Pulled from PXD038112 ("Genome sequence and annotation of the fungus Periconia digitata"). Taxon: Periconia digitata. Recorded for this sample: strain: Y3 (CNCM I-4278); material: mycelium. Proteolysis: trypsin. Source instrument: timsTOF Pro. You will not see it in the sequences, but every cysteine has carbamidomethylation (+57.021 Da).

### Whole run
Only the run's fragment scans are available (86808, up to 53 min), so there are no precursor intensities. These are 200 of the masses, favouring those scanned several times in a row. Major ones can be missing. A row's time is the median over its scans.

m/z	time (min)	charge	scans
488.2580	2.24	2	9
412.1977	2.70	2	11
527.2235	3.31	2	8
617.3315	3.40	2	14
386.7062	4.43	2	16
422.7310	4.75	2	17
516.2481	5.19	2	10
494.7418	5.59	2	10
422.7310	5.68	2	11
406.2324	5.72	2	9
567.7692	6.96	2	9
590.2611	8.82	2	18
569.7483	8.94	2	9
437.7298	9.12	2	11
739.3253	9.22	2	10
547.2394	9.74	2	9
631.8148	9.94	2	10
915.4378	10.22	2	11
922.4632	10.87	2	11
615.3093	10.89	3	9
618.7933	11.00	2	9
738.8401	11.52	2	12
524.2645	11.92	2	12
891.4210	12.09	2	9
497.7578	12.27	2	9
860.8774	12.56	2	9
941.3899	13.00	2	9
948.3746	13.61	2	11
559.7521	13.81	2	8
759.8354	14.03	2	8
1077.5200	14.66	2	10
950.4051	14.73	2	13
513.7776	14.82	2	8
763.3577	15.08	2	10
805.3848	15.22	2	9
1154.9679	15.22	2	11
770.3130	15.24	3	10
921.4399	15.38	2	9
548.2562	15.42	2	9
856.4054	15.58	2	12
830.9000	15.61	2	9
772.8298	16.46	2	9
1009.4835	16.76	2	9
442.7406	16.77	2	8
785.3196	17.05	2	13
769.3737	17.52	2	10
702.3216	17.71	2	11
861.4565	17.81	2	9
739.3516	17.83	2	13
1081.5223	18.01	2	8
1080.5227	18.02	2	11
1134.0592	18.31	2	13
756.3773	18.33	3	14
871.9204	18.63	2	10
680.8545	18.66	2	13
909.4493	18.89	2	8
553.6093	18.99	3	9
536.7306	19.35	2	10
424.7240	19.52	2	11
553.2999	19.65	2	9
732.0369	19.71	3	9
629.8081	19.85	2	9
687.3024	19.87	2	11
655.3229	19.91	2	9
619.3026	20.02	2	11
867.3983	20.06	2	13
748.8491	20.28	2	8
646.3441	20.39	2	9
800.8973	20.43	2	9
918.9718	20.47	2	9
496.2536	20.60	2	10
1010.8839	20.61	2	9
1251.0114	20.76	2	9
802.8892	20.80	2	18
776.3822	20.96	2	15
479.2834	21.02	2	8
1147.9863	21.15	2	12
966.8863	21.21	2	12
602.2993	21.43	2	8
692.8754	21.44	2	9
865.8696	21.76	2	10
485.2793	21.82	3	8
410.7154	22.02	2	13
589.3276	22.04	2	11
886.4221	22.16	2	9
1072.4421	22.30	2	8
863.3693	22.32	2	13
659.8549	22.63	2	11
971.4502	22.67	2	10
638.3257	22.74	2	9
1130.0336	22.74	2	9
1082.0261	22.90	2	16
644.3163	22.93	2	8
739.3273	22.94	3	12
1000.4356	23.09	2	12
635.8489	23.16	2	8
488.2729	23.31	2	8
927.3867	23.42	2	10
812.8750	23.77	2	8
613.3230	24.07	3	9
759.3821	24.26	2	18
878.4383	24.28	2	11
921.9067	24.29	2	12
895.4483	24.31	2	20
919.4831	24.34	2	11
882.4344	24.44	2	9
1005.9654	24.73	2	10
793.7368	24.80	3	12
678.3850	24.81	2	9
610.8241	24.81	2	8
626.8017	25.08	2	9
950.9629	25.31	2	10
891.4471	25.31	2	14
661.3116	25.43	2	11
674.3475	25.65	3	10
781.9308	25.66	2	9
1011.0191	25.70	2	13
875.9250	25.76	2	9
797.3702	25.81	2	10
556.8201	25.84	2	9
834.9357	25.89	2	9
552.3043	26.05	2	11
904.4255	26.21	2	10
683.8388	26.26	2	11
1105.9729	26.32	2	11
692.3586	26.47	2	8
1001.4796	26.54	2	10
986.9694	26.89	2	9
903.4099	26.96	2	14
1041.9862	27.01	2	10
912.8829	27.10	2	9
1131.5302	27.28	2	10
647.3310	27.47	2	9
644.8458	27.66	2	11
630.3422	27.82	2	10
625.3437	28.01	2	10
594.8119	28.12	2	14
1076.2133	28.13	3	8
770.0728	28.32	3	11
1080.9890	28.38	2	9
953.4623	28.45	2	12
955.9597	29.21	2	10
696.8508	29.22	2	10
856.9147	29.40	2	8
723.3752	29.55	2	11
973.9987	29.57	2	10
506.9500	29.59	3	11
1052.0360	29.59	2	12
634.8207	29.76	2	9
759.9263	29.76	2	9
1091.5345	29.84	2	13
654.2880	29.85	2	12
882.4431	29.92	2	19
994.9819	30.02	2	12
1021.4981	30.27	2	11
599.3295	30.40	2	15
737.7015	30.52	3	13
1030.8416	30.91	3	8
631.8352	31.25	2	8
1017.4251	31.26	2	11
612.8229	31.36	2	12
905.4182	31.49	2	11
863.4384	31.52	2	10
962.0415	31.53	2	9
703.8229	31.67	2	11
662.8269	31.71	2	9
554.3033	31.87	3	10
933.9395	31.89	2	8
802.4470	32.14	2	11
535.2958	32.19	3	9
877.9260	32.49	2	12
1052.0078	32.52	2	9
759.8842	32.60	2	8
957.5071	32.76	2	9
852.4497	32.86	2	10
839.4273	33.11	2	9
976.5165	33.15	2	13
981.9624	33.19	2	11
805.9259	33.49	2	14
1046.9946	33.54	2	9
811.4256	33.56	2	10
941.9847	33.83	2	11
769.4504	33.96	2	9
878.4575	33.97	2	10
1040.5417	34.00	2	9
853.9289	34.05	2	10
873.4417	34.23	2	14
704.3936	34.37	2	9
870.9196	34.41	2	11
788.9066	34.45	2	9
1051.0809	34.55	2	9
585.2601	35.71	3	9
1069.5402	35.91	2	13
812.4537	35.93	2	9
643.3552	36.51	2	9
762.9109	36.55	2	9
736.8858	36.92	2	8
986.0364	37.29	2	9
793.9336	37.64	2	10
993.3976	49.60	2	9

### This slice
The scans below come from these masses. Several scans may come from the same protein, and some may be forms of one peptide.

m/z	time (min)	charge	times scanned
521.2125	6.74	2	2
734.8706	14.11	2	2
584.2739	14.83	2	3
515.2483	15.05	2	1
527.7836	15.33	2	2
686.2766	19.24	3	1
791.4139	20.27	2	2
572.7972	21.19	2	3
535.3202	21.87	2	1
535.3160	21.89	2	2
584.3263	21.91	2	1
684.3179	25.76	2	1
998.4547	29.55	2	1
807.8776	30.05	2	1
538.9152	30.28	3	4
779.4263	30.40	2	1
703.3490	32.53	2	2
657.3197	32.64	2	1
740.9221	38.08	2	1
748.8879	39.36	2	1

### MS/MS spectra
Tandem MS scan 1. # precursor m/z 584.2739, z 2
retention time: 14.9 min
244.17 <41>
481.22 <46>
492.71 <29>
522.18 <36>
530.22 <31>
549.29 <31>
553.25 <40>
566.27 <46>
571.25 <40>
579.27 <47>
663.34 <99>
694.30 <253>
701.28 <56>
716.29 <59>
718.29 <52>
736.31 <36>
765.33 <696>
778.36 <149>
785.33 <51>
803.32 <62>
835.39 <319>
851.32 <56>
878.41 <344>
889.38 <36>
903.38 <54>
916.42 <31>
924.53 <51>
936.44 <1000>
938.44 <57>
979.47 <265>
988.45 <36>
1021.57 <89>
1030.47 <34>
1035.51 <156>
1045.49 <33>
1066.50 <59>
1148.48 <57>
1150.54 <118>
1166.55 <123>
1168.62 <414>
Annotation: 244.17 is y2 | 579.27 is y5 | 694.30 is y6 | 765.33 is y7 | 878.41 is y8 | 979.47 is y9 | 1066.50 is y10 | 481.22 is y9-H2O²⁺
Ranking:
1) TSTLADYGDPK 99%
Protein: Saccharopine dehydrogenase [NADP(+), L-glutamate-forming] (PDIGIT_LOCUS6905, A0A9W4UEG8)

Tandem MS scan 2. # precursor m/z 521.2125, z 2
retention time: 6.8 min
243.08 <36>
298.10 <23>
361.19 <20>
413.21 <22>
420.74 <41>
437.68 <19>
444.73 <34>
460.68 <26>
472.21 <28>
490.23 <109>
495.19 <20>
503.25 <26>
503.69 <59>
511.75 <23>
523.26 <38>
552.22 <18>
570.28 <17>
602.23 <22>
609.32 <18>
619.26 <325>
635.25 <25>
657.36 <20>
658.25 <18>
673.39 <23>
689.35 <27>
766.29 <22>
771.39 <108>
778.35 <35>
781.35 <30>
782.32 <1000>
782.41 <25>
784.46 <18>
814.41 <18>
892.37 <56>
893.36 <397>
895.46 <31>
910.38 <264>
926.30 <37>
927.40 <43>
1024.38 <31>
Annotation: 361.19 is y3 | 490.23 is y4 | 619.26 is y5 | 782.32 is y6 | 910.38 is y7 | 552.22 is b4 | 472.21 is y4-H2O | 602.23 is y5-NH3 | 892.37 is y7-H2O | 893.36 is y7-NH3 | 243.08 is b2-NH3
Ranking:
1) MQYEEGER 99%
Protein: Saccharopine dehydrogenase [NADP(+), L-glutamate-forming] (PDIGIT_LOCUS6905, A0A9W4UEG8)

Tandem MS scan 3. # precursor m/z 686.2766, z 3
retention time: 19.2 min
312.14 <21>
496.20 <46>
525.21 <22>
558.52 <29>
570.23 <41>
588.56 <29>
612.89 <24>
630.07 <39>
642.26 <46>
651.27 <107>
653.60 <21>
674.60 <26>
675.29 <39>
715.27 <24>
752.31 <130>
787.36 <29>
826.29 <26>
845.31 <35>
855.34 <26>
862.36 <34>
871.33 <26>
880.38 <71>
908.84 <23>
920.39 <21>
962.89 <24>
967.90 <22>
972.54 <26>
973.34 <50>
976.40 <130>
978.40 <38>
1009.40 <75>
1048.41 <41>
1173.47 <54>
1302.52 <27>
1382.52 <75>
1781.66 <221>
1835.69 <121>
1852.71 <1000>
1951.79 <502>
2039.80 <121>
Annotation: 675.29 is y6 | 1048.41 is y9 | 651.27 is b5 | 752.31 is b6 | 880.38 is b7 | 1009.40 is b8 | 1382.52 is b11 | 1781.66 is b14 | 1852.71 is b15 | 1951.79 is b16 | 976.40 is b16²⁺ | 862.36 is b7-H2O | 496.20 is b8-H2O²⁺ | 1835.69 is b15-NH3 | 967.90 is b16-NH3²⁺
Ranking:
1) RYDSETQEEDEFHDAVS 99%
Protein: Oxysterol-binding protein (PDIGIT_LOCUS7791, A0A9W4UF04)

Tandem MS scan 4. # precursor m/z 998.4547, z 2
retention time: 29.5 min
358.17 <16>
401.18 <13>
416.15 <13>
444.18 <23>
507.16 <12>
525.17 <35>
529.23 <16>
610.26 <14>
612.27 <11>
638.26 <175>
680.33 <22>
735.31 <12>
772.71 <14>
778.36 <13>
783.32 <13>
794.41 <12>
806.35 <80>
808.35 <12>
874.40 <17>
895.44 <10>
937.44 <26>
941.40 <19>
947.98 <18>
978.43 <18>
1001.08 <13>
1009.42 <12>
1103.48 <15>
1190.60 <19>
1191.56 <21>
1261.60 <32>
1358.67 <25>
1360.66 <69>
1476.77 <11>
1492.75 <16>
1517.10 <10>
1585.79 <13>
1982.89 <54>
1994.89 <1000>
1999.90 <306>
Annotation: 1261.60 is y12 | 1358.67 is y13 | 1585.79 is y16 | 525.17 is b5 | 638.26 is b6 | 735.31 is b7 | 806.35 is b8 | 1103.48 is b11 | 507.16 is b5-H2O | 610.26 is a6
Ranking:
1) SYCGGLPAPEASDNPLGYK 90%
Protein: Saccharopine dehydrogenase [NADP(+), L-glutamate-forming] (PDIGIT_LOCUS6905, A0A9W4UEG8)

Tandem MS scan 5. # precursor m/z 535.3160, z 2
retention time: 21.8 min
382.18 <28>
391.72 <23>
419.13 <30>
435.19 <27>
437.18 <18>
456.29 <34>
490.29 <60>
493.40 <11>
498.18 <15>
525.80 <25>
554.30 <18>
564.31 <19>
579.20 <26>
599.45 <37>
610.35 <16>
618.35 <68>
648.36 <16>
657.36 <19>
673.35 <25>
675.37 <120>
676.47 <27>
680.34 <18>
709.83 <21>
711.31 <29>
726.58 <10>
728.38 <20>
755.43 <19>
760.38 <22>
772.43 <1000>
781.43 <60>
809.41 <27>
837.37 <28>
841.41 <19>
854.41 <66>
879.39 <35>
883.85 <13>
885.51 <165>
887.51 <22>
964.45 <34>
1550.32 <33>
Annotation: 490.29 is y4 | 618.35 is y5 | 675.37 is y6 | 772.43 is y7 | 885.51 is y8 | 657.36 is y6-H2O
Ranking:
1) AILPGQTLTR 99%
Protein: Oxysterol-binding protein (PDIGIT_LOCUS7791, A0A9W4UF04)

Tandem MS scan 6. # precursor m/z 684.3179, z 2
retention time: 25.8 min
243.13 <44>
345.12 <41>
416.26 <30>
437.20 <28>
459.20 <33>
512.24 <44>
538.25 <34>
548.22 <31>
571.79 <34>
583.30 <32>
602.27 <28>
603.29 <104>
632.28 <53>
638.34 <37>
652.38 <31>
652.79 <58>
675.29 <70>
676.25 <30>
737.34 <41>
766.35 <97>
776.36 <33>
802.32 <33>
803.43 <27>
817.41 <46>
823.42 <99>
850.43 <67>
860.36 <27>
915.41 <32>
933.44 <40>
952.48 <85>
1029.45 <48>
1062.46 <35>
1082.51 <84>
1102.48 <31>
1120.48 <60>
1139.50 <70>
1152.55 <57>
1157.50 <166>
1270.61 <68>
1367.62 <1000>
Annotation: 603.29 is y5 | 766.35 is y6 | 602.27 is b5 | 1120.48 is b9 | 1367.62 is prec
Ranking:
1) PIEDFYPEETK 85%
2) other 15%
Protein: Histidinol-phosphatase (PDIGIT_LOCUS10655, A0A9W4UM44)

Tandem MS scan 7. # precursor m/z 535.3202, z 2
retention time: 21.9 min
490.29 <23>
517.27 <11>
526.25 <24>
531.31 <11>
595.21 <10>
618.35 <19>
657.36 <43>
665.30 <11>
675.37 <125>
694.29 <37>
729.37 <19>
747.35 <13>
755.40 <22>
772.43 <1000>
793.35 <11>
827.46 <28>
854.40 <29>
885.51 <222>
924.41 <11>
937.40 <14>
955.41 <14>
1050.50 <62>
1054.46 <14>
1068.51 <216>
The same precursor as scan 5 and at about the same time. The peaks in common include that scan's y4, y5, y6, y7 and y8.
Annotation: 490.29 is y4 | 618.35 is y5 | 675.37 is y6 | 772.43 is y7 | 885.51 is y8 | 657.36 is y6-H2O | 755.40 is y7-NH3
Ranking:
1) AILPGQTLTR 99%
Protein: Oxysterol-binding protein (PDIGIT_LOCUS7791, A0A9W4UF04)

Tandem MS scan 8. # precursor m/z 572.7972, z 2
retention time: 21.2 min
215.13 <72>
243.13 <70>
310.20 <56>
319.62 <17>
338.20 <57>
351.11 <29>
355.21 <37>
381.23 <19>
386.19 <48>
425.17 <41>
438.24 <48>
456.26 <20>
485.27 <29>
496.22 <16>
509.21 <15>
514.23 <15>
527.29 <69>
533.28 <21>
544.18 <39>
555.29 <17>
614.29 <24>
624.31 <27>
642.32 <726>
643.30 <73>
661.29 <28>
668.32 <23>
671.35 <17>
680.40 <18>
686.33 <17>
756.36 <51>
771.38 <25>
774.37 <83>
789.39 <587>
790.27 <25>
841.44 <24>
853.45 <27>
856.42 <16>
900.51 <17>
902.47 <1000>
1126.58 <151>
Annotation: 355.21 is y3 | 456.26 is y4 | 527.29 is y5 | 642.32 is y6 | 789.39 is y7 | 902.47 is y8 | 243.13 is b2 | 438.24 is y4-H2O | 624.31 is y6-H2O | 771.38 is y7-H2O | 386.19 is y7-H2O²⁺ | 338.20 is b3-H2O | 485.27 is b4-H2O | 671.35 is b6-H2O | 215.13 is a2 | 425.17 is internal DATH
Ranking:
1) ELLFDATHAK 99%
Protein: Oxysterol-binding protein (PDIGIT_LOCUS7791, A0A9W4UF04)

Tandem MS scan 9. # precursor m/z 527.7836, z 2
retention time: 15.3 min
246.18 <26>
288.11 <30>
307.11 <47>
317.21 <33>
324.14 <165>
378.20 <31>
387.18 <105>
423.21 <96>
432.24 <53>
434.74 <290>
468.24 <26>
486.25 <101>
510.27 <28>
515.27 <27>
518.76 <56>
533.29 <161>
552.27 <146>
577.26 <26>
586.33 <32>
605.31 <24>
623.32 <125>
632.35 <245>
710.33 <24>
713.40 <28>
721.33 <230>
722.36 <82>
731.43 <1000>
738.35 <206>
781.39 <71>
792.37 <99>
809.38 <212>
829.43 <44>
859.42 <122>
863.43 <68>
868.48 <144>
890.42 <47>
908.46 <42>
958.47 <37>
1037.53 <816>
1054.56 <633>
Annotation: 246.18 is y2 | 432.24 is y4 | 533.29 is y5 | 632.35 is y6 | 731.43 is y7 | 868.48 is y8 | 434.74 is y8²⁺ | 324.14 is b2 | 423.21 is b3 | 623.32 is b5 | 738.35 is b6 | 809.38 is b7 | 908.46 is b8 | 515.27 is y5-H2O | 713.40 is y7-H2O | 605.31 is b5-H2O | 781.39 is a7 | 1054.56 is prec | 288.11 is internal TDA | 387.18 is internal VTDA
Ranking:
1) WHVVTDAVK 99%
Protein: Oxysterol-binding protein (PDIGIT_LOCUS7791, A0A9W4UF04)

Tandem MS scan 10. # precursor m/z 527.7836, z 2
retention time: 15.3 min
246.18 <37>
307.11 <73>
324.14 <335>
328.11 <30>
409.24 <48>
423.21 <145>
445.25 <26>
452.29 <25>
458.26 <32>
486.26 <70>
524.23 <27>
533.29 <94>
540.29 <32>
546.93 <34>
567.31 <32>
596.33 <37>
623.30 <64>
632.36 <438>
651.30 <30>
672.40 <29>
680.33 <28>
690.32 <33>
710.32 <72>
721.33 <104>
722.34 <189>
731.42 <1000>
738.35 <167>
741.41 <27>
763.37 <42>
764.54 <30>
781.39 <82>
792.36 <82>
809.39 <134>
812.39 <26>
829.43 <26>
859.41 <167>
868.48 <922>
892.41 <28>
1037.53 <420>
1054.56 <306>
Same precursor as scan 9 and at about the same time. Recurring here: that scan's b3, b6, b7, y2, y5, y6, y7 and y8.
Annotation: 246.18 is y2 | 533.29 is y5 | 632.36 is y6 | 731.42 is y7 | 868.48 is y8 | 324.14 is b2 | 423.21 is b3 | 738.35 is b6 | 809.39 is b7 | 1054.56 is prec
Ranking:
1) WHVVTDAVK 99%
Protein: Oxysterol-binding protein (PDIGIT_LOCUS7791, A0A9W4UF04)

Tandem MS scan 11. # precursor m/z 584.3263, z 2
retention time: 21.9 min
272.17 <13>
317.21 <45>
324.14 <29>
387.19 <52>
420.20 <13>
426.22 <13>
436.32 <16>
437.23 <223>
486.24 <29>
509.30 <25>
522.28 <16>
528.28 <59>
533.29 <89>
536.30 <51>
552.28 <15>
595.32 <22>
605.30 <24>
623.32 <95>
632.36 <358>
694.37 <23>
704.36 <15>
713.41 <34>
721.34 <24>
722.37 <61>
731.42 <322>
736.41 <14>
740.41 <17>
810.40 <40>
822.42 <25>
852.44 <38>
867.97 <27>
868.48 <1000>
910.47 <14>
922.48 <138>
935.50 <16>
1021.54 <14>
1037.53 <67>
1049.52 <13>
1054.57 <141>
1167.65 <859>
Relative to scan 9, this peptide measures about 113.09 Da heavier. Recurring here: scan 9's y5, y6, y7 and y8. Moved by the same mass: that scan's b2 to 437.23 (b3 here), b3 to 536.30 (b4 here), b5 to 736.41 (b6 here), b7 to 922.48 (b8 here), b8 to 1021.54 (b9 here).
Annotation: 317.21 is y3 | 533.29 is y5 | 632.36 is y6 | 731.42 is y7 | 868.48 is y8 | 1054.57 is y9 | 437.23 is b3 | 536.30 is b4 | 736.41 is b6 | 426.22 is b7²⁺ | 922.48 is b8 | 1021.54 is b9 | 713.41 is y7-H2O | 1037.53 is y9-NH3 | 272.17 is a2 | 1167.65 is prec | 324.14 is internal WH | 387.19 is internal VTDA
Ranking:
1) LWHVVTDAVK 99%
Protein: Oxysterol-binding protein (PDIGIT_LOCUS7791, A0A9W4UF04)

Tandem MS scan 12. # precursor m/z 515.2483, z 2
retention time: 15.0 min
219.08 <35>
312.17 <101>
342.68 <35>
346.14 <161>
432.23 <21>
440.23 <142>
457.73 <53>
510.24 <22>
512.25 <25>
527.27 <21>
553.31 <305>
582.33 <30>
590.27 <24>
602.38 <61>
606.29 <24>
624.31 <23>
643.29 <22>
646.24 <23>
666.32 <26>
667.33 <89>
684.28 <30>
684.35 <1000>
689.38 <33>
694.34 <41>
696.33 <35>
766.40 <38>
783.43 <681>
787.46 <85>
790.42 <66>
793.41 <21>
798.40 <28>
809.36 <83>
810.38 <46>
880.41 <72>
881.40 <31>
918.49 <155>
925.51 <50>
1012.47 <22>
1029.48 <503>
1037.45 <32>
Annotation: 312.17 is y2 | 440.23 is y3 | 553.31 is y4 | 684.35 is y5 | 342.68 is y5²⁺ | 783.43 is y6 | 457.73 is y7²⁺ | 346.14 is b3 | 590.27 is b5 | 667.33 is y5-NH3 | 766.40 is y6-NH3 | 219.08 is a2 | 1029.48 is prec
Ranking:
1) DMVMLQHR 99%
Protein: Saccharopine dehydrogenase [NADP(+), L-glutamate-forming] (PDIGIT_LOCUS6905, A0A9W4UEG8)

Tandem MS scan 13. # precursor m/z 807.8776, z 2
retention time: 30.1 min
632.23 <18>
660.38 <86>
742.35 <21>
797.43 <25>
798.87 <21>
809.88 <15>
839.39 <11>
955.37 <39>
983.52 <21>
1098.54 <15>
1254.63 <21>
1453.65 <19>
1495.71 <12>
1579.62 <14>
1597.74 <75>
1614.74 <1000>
Annotation: 660.38 is y5 | 797.43 is y6 | 983.52 is y7 | 1098.54 is y8 | 1254.63 is y10 | 742.35 is y12²⁺ | 632.23 is b6 | 955.37 is b8 | 798.87 is prec-H2O²⁺ | 1614.74 is prec
Ranking:
1) MNDGVDWHPQLFR 99%
Protein: Oxysterol-binding protein (PDIGIT_LOCUS7791, A0A9W4UF04)

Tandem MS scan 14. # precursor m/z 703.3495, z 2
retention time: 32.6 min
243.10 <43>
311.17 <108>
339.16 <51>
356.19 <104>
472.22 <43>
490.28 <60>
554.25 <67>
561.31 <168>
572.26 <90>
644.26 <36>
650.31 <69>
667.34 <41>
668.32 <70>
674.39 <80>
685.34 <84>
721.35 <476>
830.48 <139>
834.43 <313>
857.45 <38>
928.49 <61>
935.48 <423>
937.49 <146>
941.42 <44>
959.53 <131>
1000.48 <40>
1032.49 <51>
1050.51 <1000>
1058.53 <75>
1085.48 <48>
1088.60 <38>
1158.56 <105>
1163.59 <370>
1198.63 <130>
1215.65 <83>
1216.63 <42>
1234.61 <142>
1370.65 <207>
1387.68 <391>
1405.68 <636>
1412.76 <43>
Annotation: 490.28 is y4 | 561.31 is y5 | 721.35 is y6 | 834.43 is y7 | 935.48 is y8 | 1050.51 is y9 | 1163.59 is y10 | 1234.61 is y11 | 243.10 is b3 | 356.19 is b4 | 572.26 is b6 | 685.34 is b7 | 1032.49 is y9-H2O | 1216.63 is y11-H2O | 339.16 is b4-NH3 | 554.25 is b6-H2O | 667.34 is b7-H2O | 668.32 is b7-NH3 | 1405.68 is prec
Ranking:
1) GNALDTLCATLEK 99%
Protein: Saccharopine dehydrogenase [NADP(+), L-glutamate-forming] (PDIGIT_LOCUS6905, A0A9W4UEG8)

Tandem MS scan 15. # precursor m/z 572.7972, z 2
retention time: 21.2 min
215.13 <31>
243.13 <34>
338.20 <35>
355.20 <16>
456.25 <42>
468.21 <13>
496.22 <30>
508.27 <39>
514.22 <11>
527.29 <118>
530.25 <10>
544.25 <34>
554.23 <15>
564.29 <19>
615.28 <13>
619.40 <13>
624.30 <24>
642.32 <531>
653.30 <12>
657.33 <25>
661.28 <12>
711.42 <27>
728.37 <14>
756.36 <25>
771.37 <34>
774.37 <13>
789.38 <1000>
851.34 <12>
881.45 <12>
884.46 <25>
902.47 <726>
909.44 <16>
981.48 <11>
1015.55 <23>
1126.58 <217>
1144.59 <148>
Same precursor as scan 8 and at about the same time. Shared peaks include scan 8's b2, y3, y4, y5, y6, y7 and y8.
Annotation: 355.20 is y3 | 456.25 is y4 | 527.29 is y5 | 642.32 is y6 | 789.38 is y7 | 902.47 is y8 | 1015.55 is y9 | 508.27 is y9²⁺ | 243.13 is b2 | 624.30 is y6-H2O | 771.37 is y7-H2O | 884.46 is y8-H2O | 338.20 is b3-H2O | 909.44 is b8-H2O | 564.29 is prec-NH3²⁺ | 1144.59 is prec
Ranking:
1) ELLFDATHAK 99%
Protein: Oxysterol-binding protein (PDIGIT_LOCUS7791, A0A9W4UF04)

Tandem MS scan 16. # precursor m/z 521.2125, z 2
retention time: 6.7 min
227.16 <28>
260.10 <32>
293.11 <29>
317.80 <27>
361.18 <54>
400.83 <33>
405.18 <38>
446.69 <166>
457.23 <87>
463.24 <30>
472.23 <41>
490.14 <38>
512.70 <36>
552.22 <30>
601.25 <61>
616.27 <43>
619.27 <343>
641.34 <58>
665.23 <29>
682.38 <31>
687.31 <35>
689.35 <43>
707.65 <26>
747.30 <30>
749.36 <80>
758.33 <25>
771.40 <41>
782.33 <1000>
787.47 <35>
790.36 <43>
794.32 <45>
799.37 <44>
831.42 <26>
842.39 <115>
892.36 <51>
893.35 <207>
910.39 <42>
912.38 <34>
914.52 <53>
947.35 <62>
Same precursor as scan 2 and at about the same time. The peaks in common include scan 2's b4, y3, y5, y6 and y7.
Annotation: 361.18 is y3 | 619.27 is y5 | 782.33 is y6 | 910.39 is y7 | 552.22 is b4 | 446.69 is y7-H2O²⁺ | 512.70 is prec-NH3²⁺ | 293.11 is internal YE
Ranking:
1) MQYEEGER 99%
Protein: Saccharopine dehydrogenase [NADP(+), L-glutamate-forming] (PDIGIT_LOCUS6905, A0A9W4UEG8)

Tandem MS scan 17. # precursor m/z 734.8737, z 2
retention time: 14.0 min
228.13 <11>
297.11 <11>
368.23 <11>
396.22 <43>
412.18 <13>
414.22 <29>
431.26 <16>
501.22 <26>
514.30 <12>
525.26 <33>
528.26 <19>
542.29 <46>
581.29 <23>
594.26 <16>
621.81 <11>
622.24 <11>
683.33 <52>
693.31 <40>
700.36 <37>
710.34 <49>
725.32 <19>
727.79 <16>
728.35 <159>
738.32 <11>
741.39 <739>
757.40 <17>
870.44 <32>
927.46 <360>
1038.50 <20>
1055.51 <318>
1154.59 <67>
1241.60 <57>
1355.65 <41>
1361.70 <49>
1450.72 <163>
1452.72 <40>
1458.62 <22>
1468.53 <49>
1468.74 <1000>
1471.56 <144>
Annotation: 741.39 is y8 | 870.44 is y9 | 927.46 is y10 | 1055.51 is y11 | 528.26 is y11²⁺ | 1154.59 is y12 | 1241.60 is y13 | 1355.65 is y14 | 228.13 is b2 | 414.22 is b4 | 542.29 is b5 | 728.35 is b7 | 1038.50 is y11-NH3 | 396.22 is b4-H2O | 525.26 is b5-NH3 | 581.29 is b6-H2O | 710.34 is b7-H2O | 1468.74 is prec | 412.18 is internal QGEP
Ranking:
1) LNSVQGEPGGGNALR 99%
Protein: Oxysterol-binding protein (PDIGIT_LOCUS7791, A0A9W4UF04)

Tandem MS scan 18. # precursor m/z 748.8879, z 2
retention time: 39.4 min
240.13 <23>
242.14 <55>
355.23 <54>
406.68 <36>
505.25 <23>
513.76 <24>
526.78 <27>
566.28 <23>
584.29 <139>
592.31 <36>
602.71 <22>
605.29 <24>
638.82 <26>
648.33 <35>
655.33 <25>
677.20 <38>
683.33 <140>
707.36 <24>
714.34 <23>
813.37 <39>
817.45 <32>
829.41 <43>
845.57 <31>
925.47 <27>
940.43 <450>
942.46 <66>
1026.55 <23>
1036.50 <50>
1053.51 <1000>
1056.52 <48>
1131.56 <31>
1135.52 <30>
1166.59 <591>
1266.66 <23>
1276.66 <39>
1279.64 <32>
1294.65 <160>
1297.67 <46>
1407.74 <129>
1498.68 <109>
Annotation: 683.33 is b6 | 940.43 is b8 | 1053.51 is b9 | 1166.59 is b10 | 1294.65 is b11 | 1407.74 is b12 | 1276.66 is b11-H2O | 655.33 is a6 | 1266.66 is a11 | 355.23 is internal QIL
Ranking:
1) TPEQQVEQILQIA 90%
Protein: Oxysterol-binding protein (PDIGIT_LOCUS7791, A0A9W4UF04)

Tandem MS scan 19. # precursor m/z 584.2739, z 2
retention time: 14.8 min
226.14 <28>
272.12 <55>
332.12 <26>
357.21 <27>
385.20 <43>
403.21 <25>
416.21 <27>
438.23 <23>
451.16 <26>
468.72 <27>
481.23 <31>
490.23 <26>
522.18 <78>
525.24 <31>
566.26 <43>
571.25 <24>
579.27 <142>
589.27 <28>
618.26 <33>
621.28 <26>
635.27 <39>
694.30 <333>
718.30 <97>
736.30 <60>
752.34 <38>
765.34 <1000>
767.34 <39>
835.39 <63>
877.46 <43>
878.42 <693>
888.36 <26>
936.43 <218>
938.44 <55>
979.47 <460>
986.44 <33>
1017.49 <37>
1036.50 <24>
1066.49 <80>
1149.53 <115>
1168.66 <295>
Same precursor as scan 1 and at about the same time. Recurring here: scan 1's y5, y6, y7, y8, y9 and y10.
Annotation: 416.21 is y4 | 579.27 is y5 | 694.30 is y6 | 765.34 is y7 | 878.42 is y8 | 979.47 is y9 | 490.23 is y9²⁺ | 1066.49 is y10 | 403.21 is b4 | 589.27 is b6 | 752.34 is b7 | 481.23 is y9-H2O²⁺ | 525.24 is y10-NH3²⁺ | 272.12 is b3-H2O | 385.20 is b4-H2O
Ranking:
1) TSTLADYGDPK 99%
Protein: Saccharopine dehydrogenase [NADP(+), L-glutamate-forming] (PDIGIT_LOCUS6905, A0A9W4UEG8)

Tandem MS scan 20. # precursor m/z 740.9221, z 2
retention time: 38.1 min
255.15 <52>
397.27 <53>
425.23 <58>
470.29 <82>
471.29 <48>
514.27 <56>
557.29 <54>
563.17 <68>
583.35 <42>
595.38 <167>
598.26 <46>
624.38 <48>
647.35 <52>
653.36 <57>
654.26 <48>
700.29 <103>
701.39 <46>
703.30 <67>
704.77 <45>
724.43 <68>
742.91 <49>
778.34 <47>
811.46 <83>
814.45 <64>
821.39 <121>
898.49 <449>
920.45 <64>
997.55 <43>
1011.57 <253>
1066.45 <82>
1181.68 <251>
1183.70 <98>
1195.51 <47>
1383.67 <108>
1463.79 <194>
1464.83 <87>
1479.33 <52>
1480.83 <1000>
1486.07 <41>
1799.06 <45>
Annotation: 595.38 is y5 | 724.43 is y6 | 811.46 is y7 | 898.49 is y8 | 1011.57 is y9 | 1181.68 is y11 | 583.35 is b5 | 255.15 is y2-NH3 | 397.27 is internal IGLL
Ranking:
1) WIGLLSSEPIIPR 99%
Protein: Saccharopine dehydrogenase [NADP(+), L-glutamate-forming] (PDIGIT_LOCUS6905, A0A9W4UEG8)

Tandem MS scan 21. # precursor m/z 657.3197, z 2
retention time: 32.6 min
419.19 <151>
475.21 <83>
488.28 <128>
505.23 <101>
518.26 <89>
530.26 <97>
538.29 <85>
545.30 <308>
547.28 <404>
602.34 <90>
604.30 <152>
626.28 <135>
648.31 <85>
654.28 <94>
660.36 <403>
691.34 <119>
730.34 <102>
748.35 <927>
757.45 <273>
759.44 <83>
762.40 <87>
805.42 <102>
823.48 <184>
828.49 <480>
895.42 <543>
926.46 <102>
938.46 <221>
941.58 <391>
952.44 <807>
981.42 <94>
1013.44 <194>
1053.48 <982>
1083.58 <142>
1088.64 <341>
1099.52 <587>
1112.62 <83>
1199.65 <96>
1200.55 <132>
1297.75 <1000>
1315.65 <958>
Annotation: 547.28 is y5 | 660.36 is y6 | 938.46 is y8 | 1053.48 is y9 | 1200.55 is y10 | 654.28 is b5 | 530.26 is y5-NH3 | 805.42 is y7-H2O | 626.28 is a5 | 648.31 is prec-H2O²⁺
Ranking:
1) LFDDYLTEAAR 90%
Protein: Histidinol-phosphatase (PDIGIT_LOCUS10655, A0A9W4UM44)

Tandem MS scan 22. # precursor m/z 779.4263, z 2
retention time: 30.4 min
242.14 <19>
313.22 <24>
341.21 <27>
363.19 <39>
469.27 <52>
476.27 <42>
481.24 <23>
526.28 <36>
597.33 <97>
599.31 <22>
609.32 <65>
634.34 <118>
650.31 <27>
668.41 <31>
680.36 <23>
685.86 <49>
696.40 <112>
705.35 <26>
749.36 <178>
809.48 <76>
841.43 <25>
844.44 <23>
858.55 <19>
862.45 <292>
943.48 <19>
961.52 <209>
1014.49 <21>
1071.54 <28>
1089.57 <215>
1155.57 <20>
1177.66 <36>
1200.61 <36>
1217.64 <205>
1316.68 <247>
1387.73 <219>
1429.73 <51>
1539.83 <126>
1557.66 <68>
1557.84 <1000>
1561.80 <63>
Annotation: 363.19 is y3 | 476.27 is y4 | 634.34 is y6 | 749.36 is y7 | 862.45 is y8 | 961.52 is y9 | 1089.57 is y10 | 1217.64 is y11 | 609.32 is y11²⁺ | 1316.68 is y12 | 1387.73 is y13 | 242.14 is b3 | 341.21 is b4 | 469.27 is b5 | 597.33 is b6 | 696.40 is b7 | 809.48 is b8 | 844.44 is y8-H2O | 1071.54 is y10-H2O | 1200.61 is y11-NH3 | 685.86 is y13-NH3²⁺ | 1177.66 is b12-H2O | 313.22 is a4 | 668.41 is a7 | 1557.84 is prec
Ranking:
1) AVAVQQVLDGTISEK 99%
Protein: Saccharopine dehydrogenase [NADP(+), L-glutamate-forming] (PDIGIT_LOCUS6905, A0A9W4UEG8)

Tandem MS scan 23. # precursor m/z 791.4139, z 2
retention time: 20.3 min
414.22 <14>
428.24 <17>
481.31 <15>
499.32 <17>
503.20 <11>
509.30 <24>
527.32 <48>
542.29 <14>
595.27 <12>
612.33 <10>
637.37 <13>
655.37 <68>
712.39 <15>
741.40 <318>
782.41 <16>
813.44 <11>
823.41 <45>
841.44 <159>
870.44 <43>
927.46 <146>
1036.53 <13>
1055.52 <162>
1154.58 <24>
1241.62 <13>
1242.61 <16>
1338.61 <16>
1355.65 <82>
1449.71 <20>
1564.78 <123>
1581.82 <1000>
Relative to scan 17, the neutral mass is about 113.08 Da heavier. The peaks in common include that scan's y8, y9, y10, y11, y12, y13 and y14. Shifted by that mass: that scan's b5 to 655.37 (b6 here), b7 to 841.44 (b8 here).
Annotation: 741.40 is y8 | 870.44 is y9 | 927.46 is y10 | 1055.52 is y11 | 1154.58 is y12 | 1241.62 is y13 | 1355.65 is y14 | 428.24 is b4 | 527.32 is b5 | 655.37 is b6 | 712.39 is b7 | 841.44 is b8 | 1338.61 is y14-NH3 | 509.30 is b5-H2O | 637.37 is b6-H2O | 823.41 is b8-H2O | 499.32 is a5 | 813.44 is a8 | 782.41 is prec-H2O²⁺ | 1581.82 is prec
Ranking:
1) LLNSVQGEPGGGNALR 90%
Protein: Oxysterol-binding protein (PDIGIT_LOCUS7791, A0A9W4UF04)

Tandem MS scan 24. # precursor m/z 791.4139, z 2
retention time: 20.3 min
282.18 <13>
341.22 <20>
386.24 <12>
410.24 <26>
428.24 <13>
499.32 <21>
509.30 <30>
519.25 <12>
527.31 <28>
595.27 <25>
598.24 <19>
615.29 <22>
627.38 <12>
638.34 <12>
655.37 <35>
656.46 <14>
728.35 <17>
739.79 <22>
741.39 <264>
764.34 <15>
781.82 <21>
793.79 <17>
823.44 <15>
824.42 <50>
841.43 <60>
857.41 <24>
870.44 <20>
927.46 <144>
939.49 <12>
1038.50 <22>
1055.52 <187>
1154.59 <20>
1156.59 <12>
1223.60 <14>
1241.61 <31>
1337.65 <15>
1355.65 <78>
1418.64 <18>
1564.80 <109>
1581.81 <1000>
The same precursor as scan 23 and at about the same time. Shared peaks include that scan's b8, y8, y9, y10, y11, y12, y13 and y14.
Annotation: 741.39 is y8 | 870.44 is y9 | 927.46 is y10 | 1055.52 is y11 | 1154.59 is y12 | 1241.61 is y13 | 1355.65 is y14 | 341.22 is b3 | 428.24 is b4 | 527.31 is b5 | 655.37 is b6 | 841.43 is b8 | 1223.60 is b13 | 1038.50 is y11-NH3 | 519.25 is y11-H2O²⁺ | 1337.65 is y14-H2O | 410.24 is b4-H2O | 509.30 is b5-H2O | 638.34 is b6-NH3 | 499.32 is a5 | 627.38 is a6 | 1581.81 is prec
Ranking:
1) LLNSVQGEPGGGNALR 99%
Protein: Oxysterol-binding protein (PDIGIT_LOCUS7791, A0A9W4UF04)

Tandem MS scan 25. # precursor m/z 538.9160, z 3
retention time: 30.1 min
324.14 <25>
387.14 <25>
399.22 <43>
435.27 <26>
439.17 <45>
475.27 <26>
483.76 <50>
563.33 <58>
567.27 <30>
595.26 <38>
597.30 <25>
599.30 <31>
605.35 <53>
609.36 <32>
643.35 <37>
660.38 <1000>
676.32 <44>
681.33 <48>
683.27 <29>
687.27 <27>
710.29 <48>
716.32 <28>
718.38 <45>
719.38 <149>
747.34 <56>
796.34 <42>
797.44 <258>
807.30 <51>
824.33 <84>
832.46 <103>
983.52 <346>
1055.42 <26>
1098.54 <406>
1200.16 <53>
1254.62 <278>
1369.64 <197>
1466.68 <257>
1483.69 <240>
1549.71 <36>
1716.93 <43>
Same neutral mass as scan 13, in a different charge state and at about the same time. The peaks in common include that scan's y5, y6, y7, y8 and y10.
Annotation: 435.27 is y3 | 563.33 is y4 | 660.38 is y5 | 797.44 is y6 | 399.22 is y6²⁺ | 983.52 is y7 | 1098.54 is y8 | 599.30 is y9²⁺ | 1254.62 is y10 | 1369.64 is y11 | 1483.69 is y12 | 643.35 is y5-NH3 | 483.76 is y7-NH3²⁺ | 676.32 is y11-H2O²⁺ | 1466.68 is y12-NH3
Ranking:
1) MNDGVDWHPQLFR 99%
Protein: Oxysterol-binding protein (PDIGIT_LOCUS7791, A0A9W4UF04)

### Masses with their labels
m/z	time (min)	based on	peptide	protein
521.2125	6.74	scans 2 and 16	MQYEEGER	Saccharopine dehydrogenase [NADP(+), L-glutamate-forming] (A0A9W4UEG8)
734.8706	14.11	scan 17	LNSVQGEPGGGNALR	Oxysterol-binding protein (A0A9W4UF04)
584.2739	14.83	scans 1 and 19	TSTLADYGDPK	Saccharopine dehydrogenase [NADP(+), L-glutamate-forming] (A0A9W4UEG8)
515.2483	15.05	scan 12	DMVMLQHR	Saccharopine dehydrogenase [NADP(+), L-glutamate-forming] (A0A9W4UEG8)
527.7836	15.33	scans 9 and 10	WHVVTDAVK	Oxysterol-binding protein (A0A9W4UF04)
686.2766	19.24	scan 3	RYDSETQEEDEFHDAVS	Oxysterol-binding protein (A0A9W4UF04)
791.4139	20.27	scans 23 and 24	LLNSVQGEPGGGNALR	Oxysterol-binding protein (A0A9W4UF04)
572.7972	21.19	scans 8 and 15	ELLFDATHAK	Oxysterol-binding protein (A0A9W4UF04)
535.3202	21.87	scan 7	AILPGQTLTR	Oxysterol-binding protein (A0A9W4UF04)
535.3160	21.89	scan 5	AILPGQTLTR	Oxysterol-binding protein (A0A9W4UF04)
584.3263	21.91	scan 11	LWHVVTDAVK	Oxysterol-binding protein (A0A9W4UF04)
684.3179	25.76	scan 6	PIEDFYPEETK	Histidinol-phosphatase (A0A9W4UM44)
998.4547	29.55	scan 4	SYCGGLPAPEASDNPLGYK	Saccharopine dehydrogenase [NADP(+), L-glutamate-forming] (A0A9W4UEG8)
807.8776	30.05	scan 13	MNDGVDWHPQLFR	Oxysterol-binding protein (A0A9W4UF04)
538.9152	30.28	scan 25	MNDGVDWHPQLFR	Oxysterol-binding protein (A0A9W4UF04)
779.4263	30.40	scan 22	AVAVQQVLDGTISEK	Saccharopine dehydrogenase [NADP(+), L-glutamate-forming] (A0A9W4UEG8)
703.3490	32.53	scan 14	GNALDTLCATLEK	Saccharopine dehydrogenase [NADP(+), L-glutamate-forming] (A0A9W4UEG8)
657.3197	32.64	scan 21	LFDDYLTEAAR	Histidinol-phosphatase (A0A9W4UM44)
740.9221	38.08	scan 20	WIGLLSSEPIIPR	Saccharopine dehydrogenase [NADP(+), L-glutamate-forming] (A0A9W4UEG8)
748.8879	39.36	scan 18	TPEQQVEQILQIA	Oxysterol-binding protein (A0A9W4UF04)

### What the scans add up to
- Scans 1, 2, 4, 12, 14, 16, 19, 20 and 22: 7 peptides of Saccharopine dehydrogenase [NADP(+), L-glutamate-forming] (PDIGIT_LOCUS6905, A0A9W4UEG8). These scans cover residues 169-187, 339-364, 366-381, 395-405 and 419-433 of its 466 residues.
- Scans 3, 5, 7, 8, 9, 10, 11, 13, 15, 17, 18, 23, 24 and 25: 9 peptides of Oxysterol-binding protein (PDIGIT_LOCUS7791, A0A9W4UF04). These scans cover residues 289-298, 318-327, 353-365, 393-415 and 522-554 of its 554 residues.
- Scans 6 and 21: 2 peptides of Histidinol-phosphatase (PDIGIT_LOCUS10655, A0A9W4UM44). These scans cover residues 44-54 and 64-74 of its 308 residues.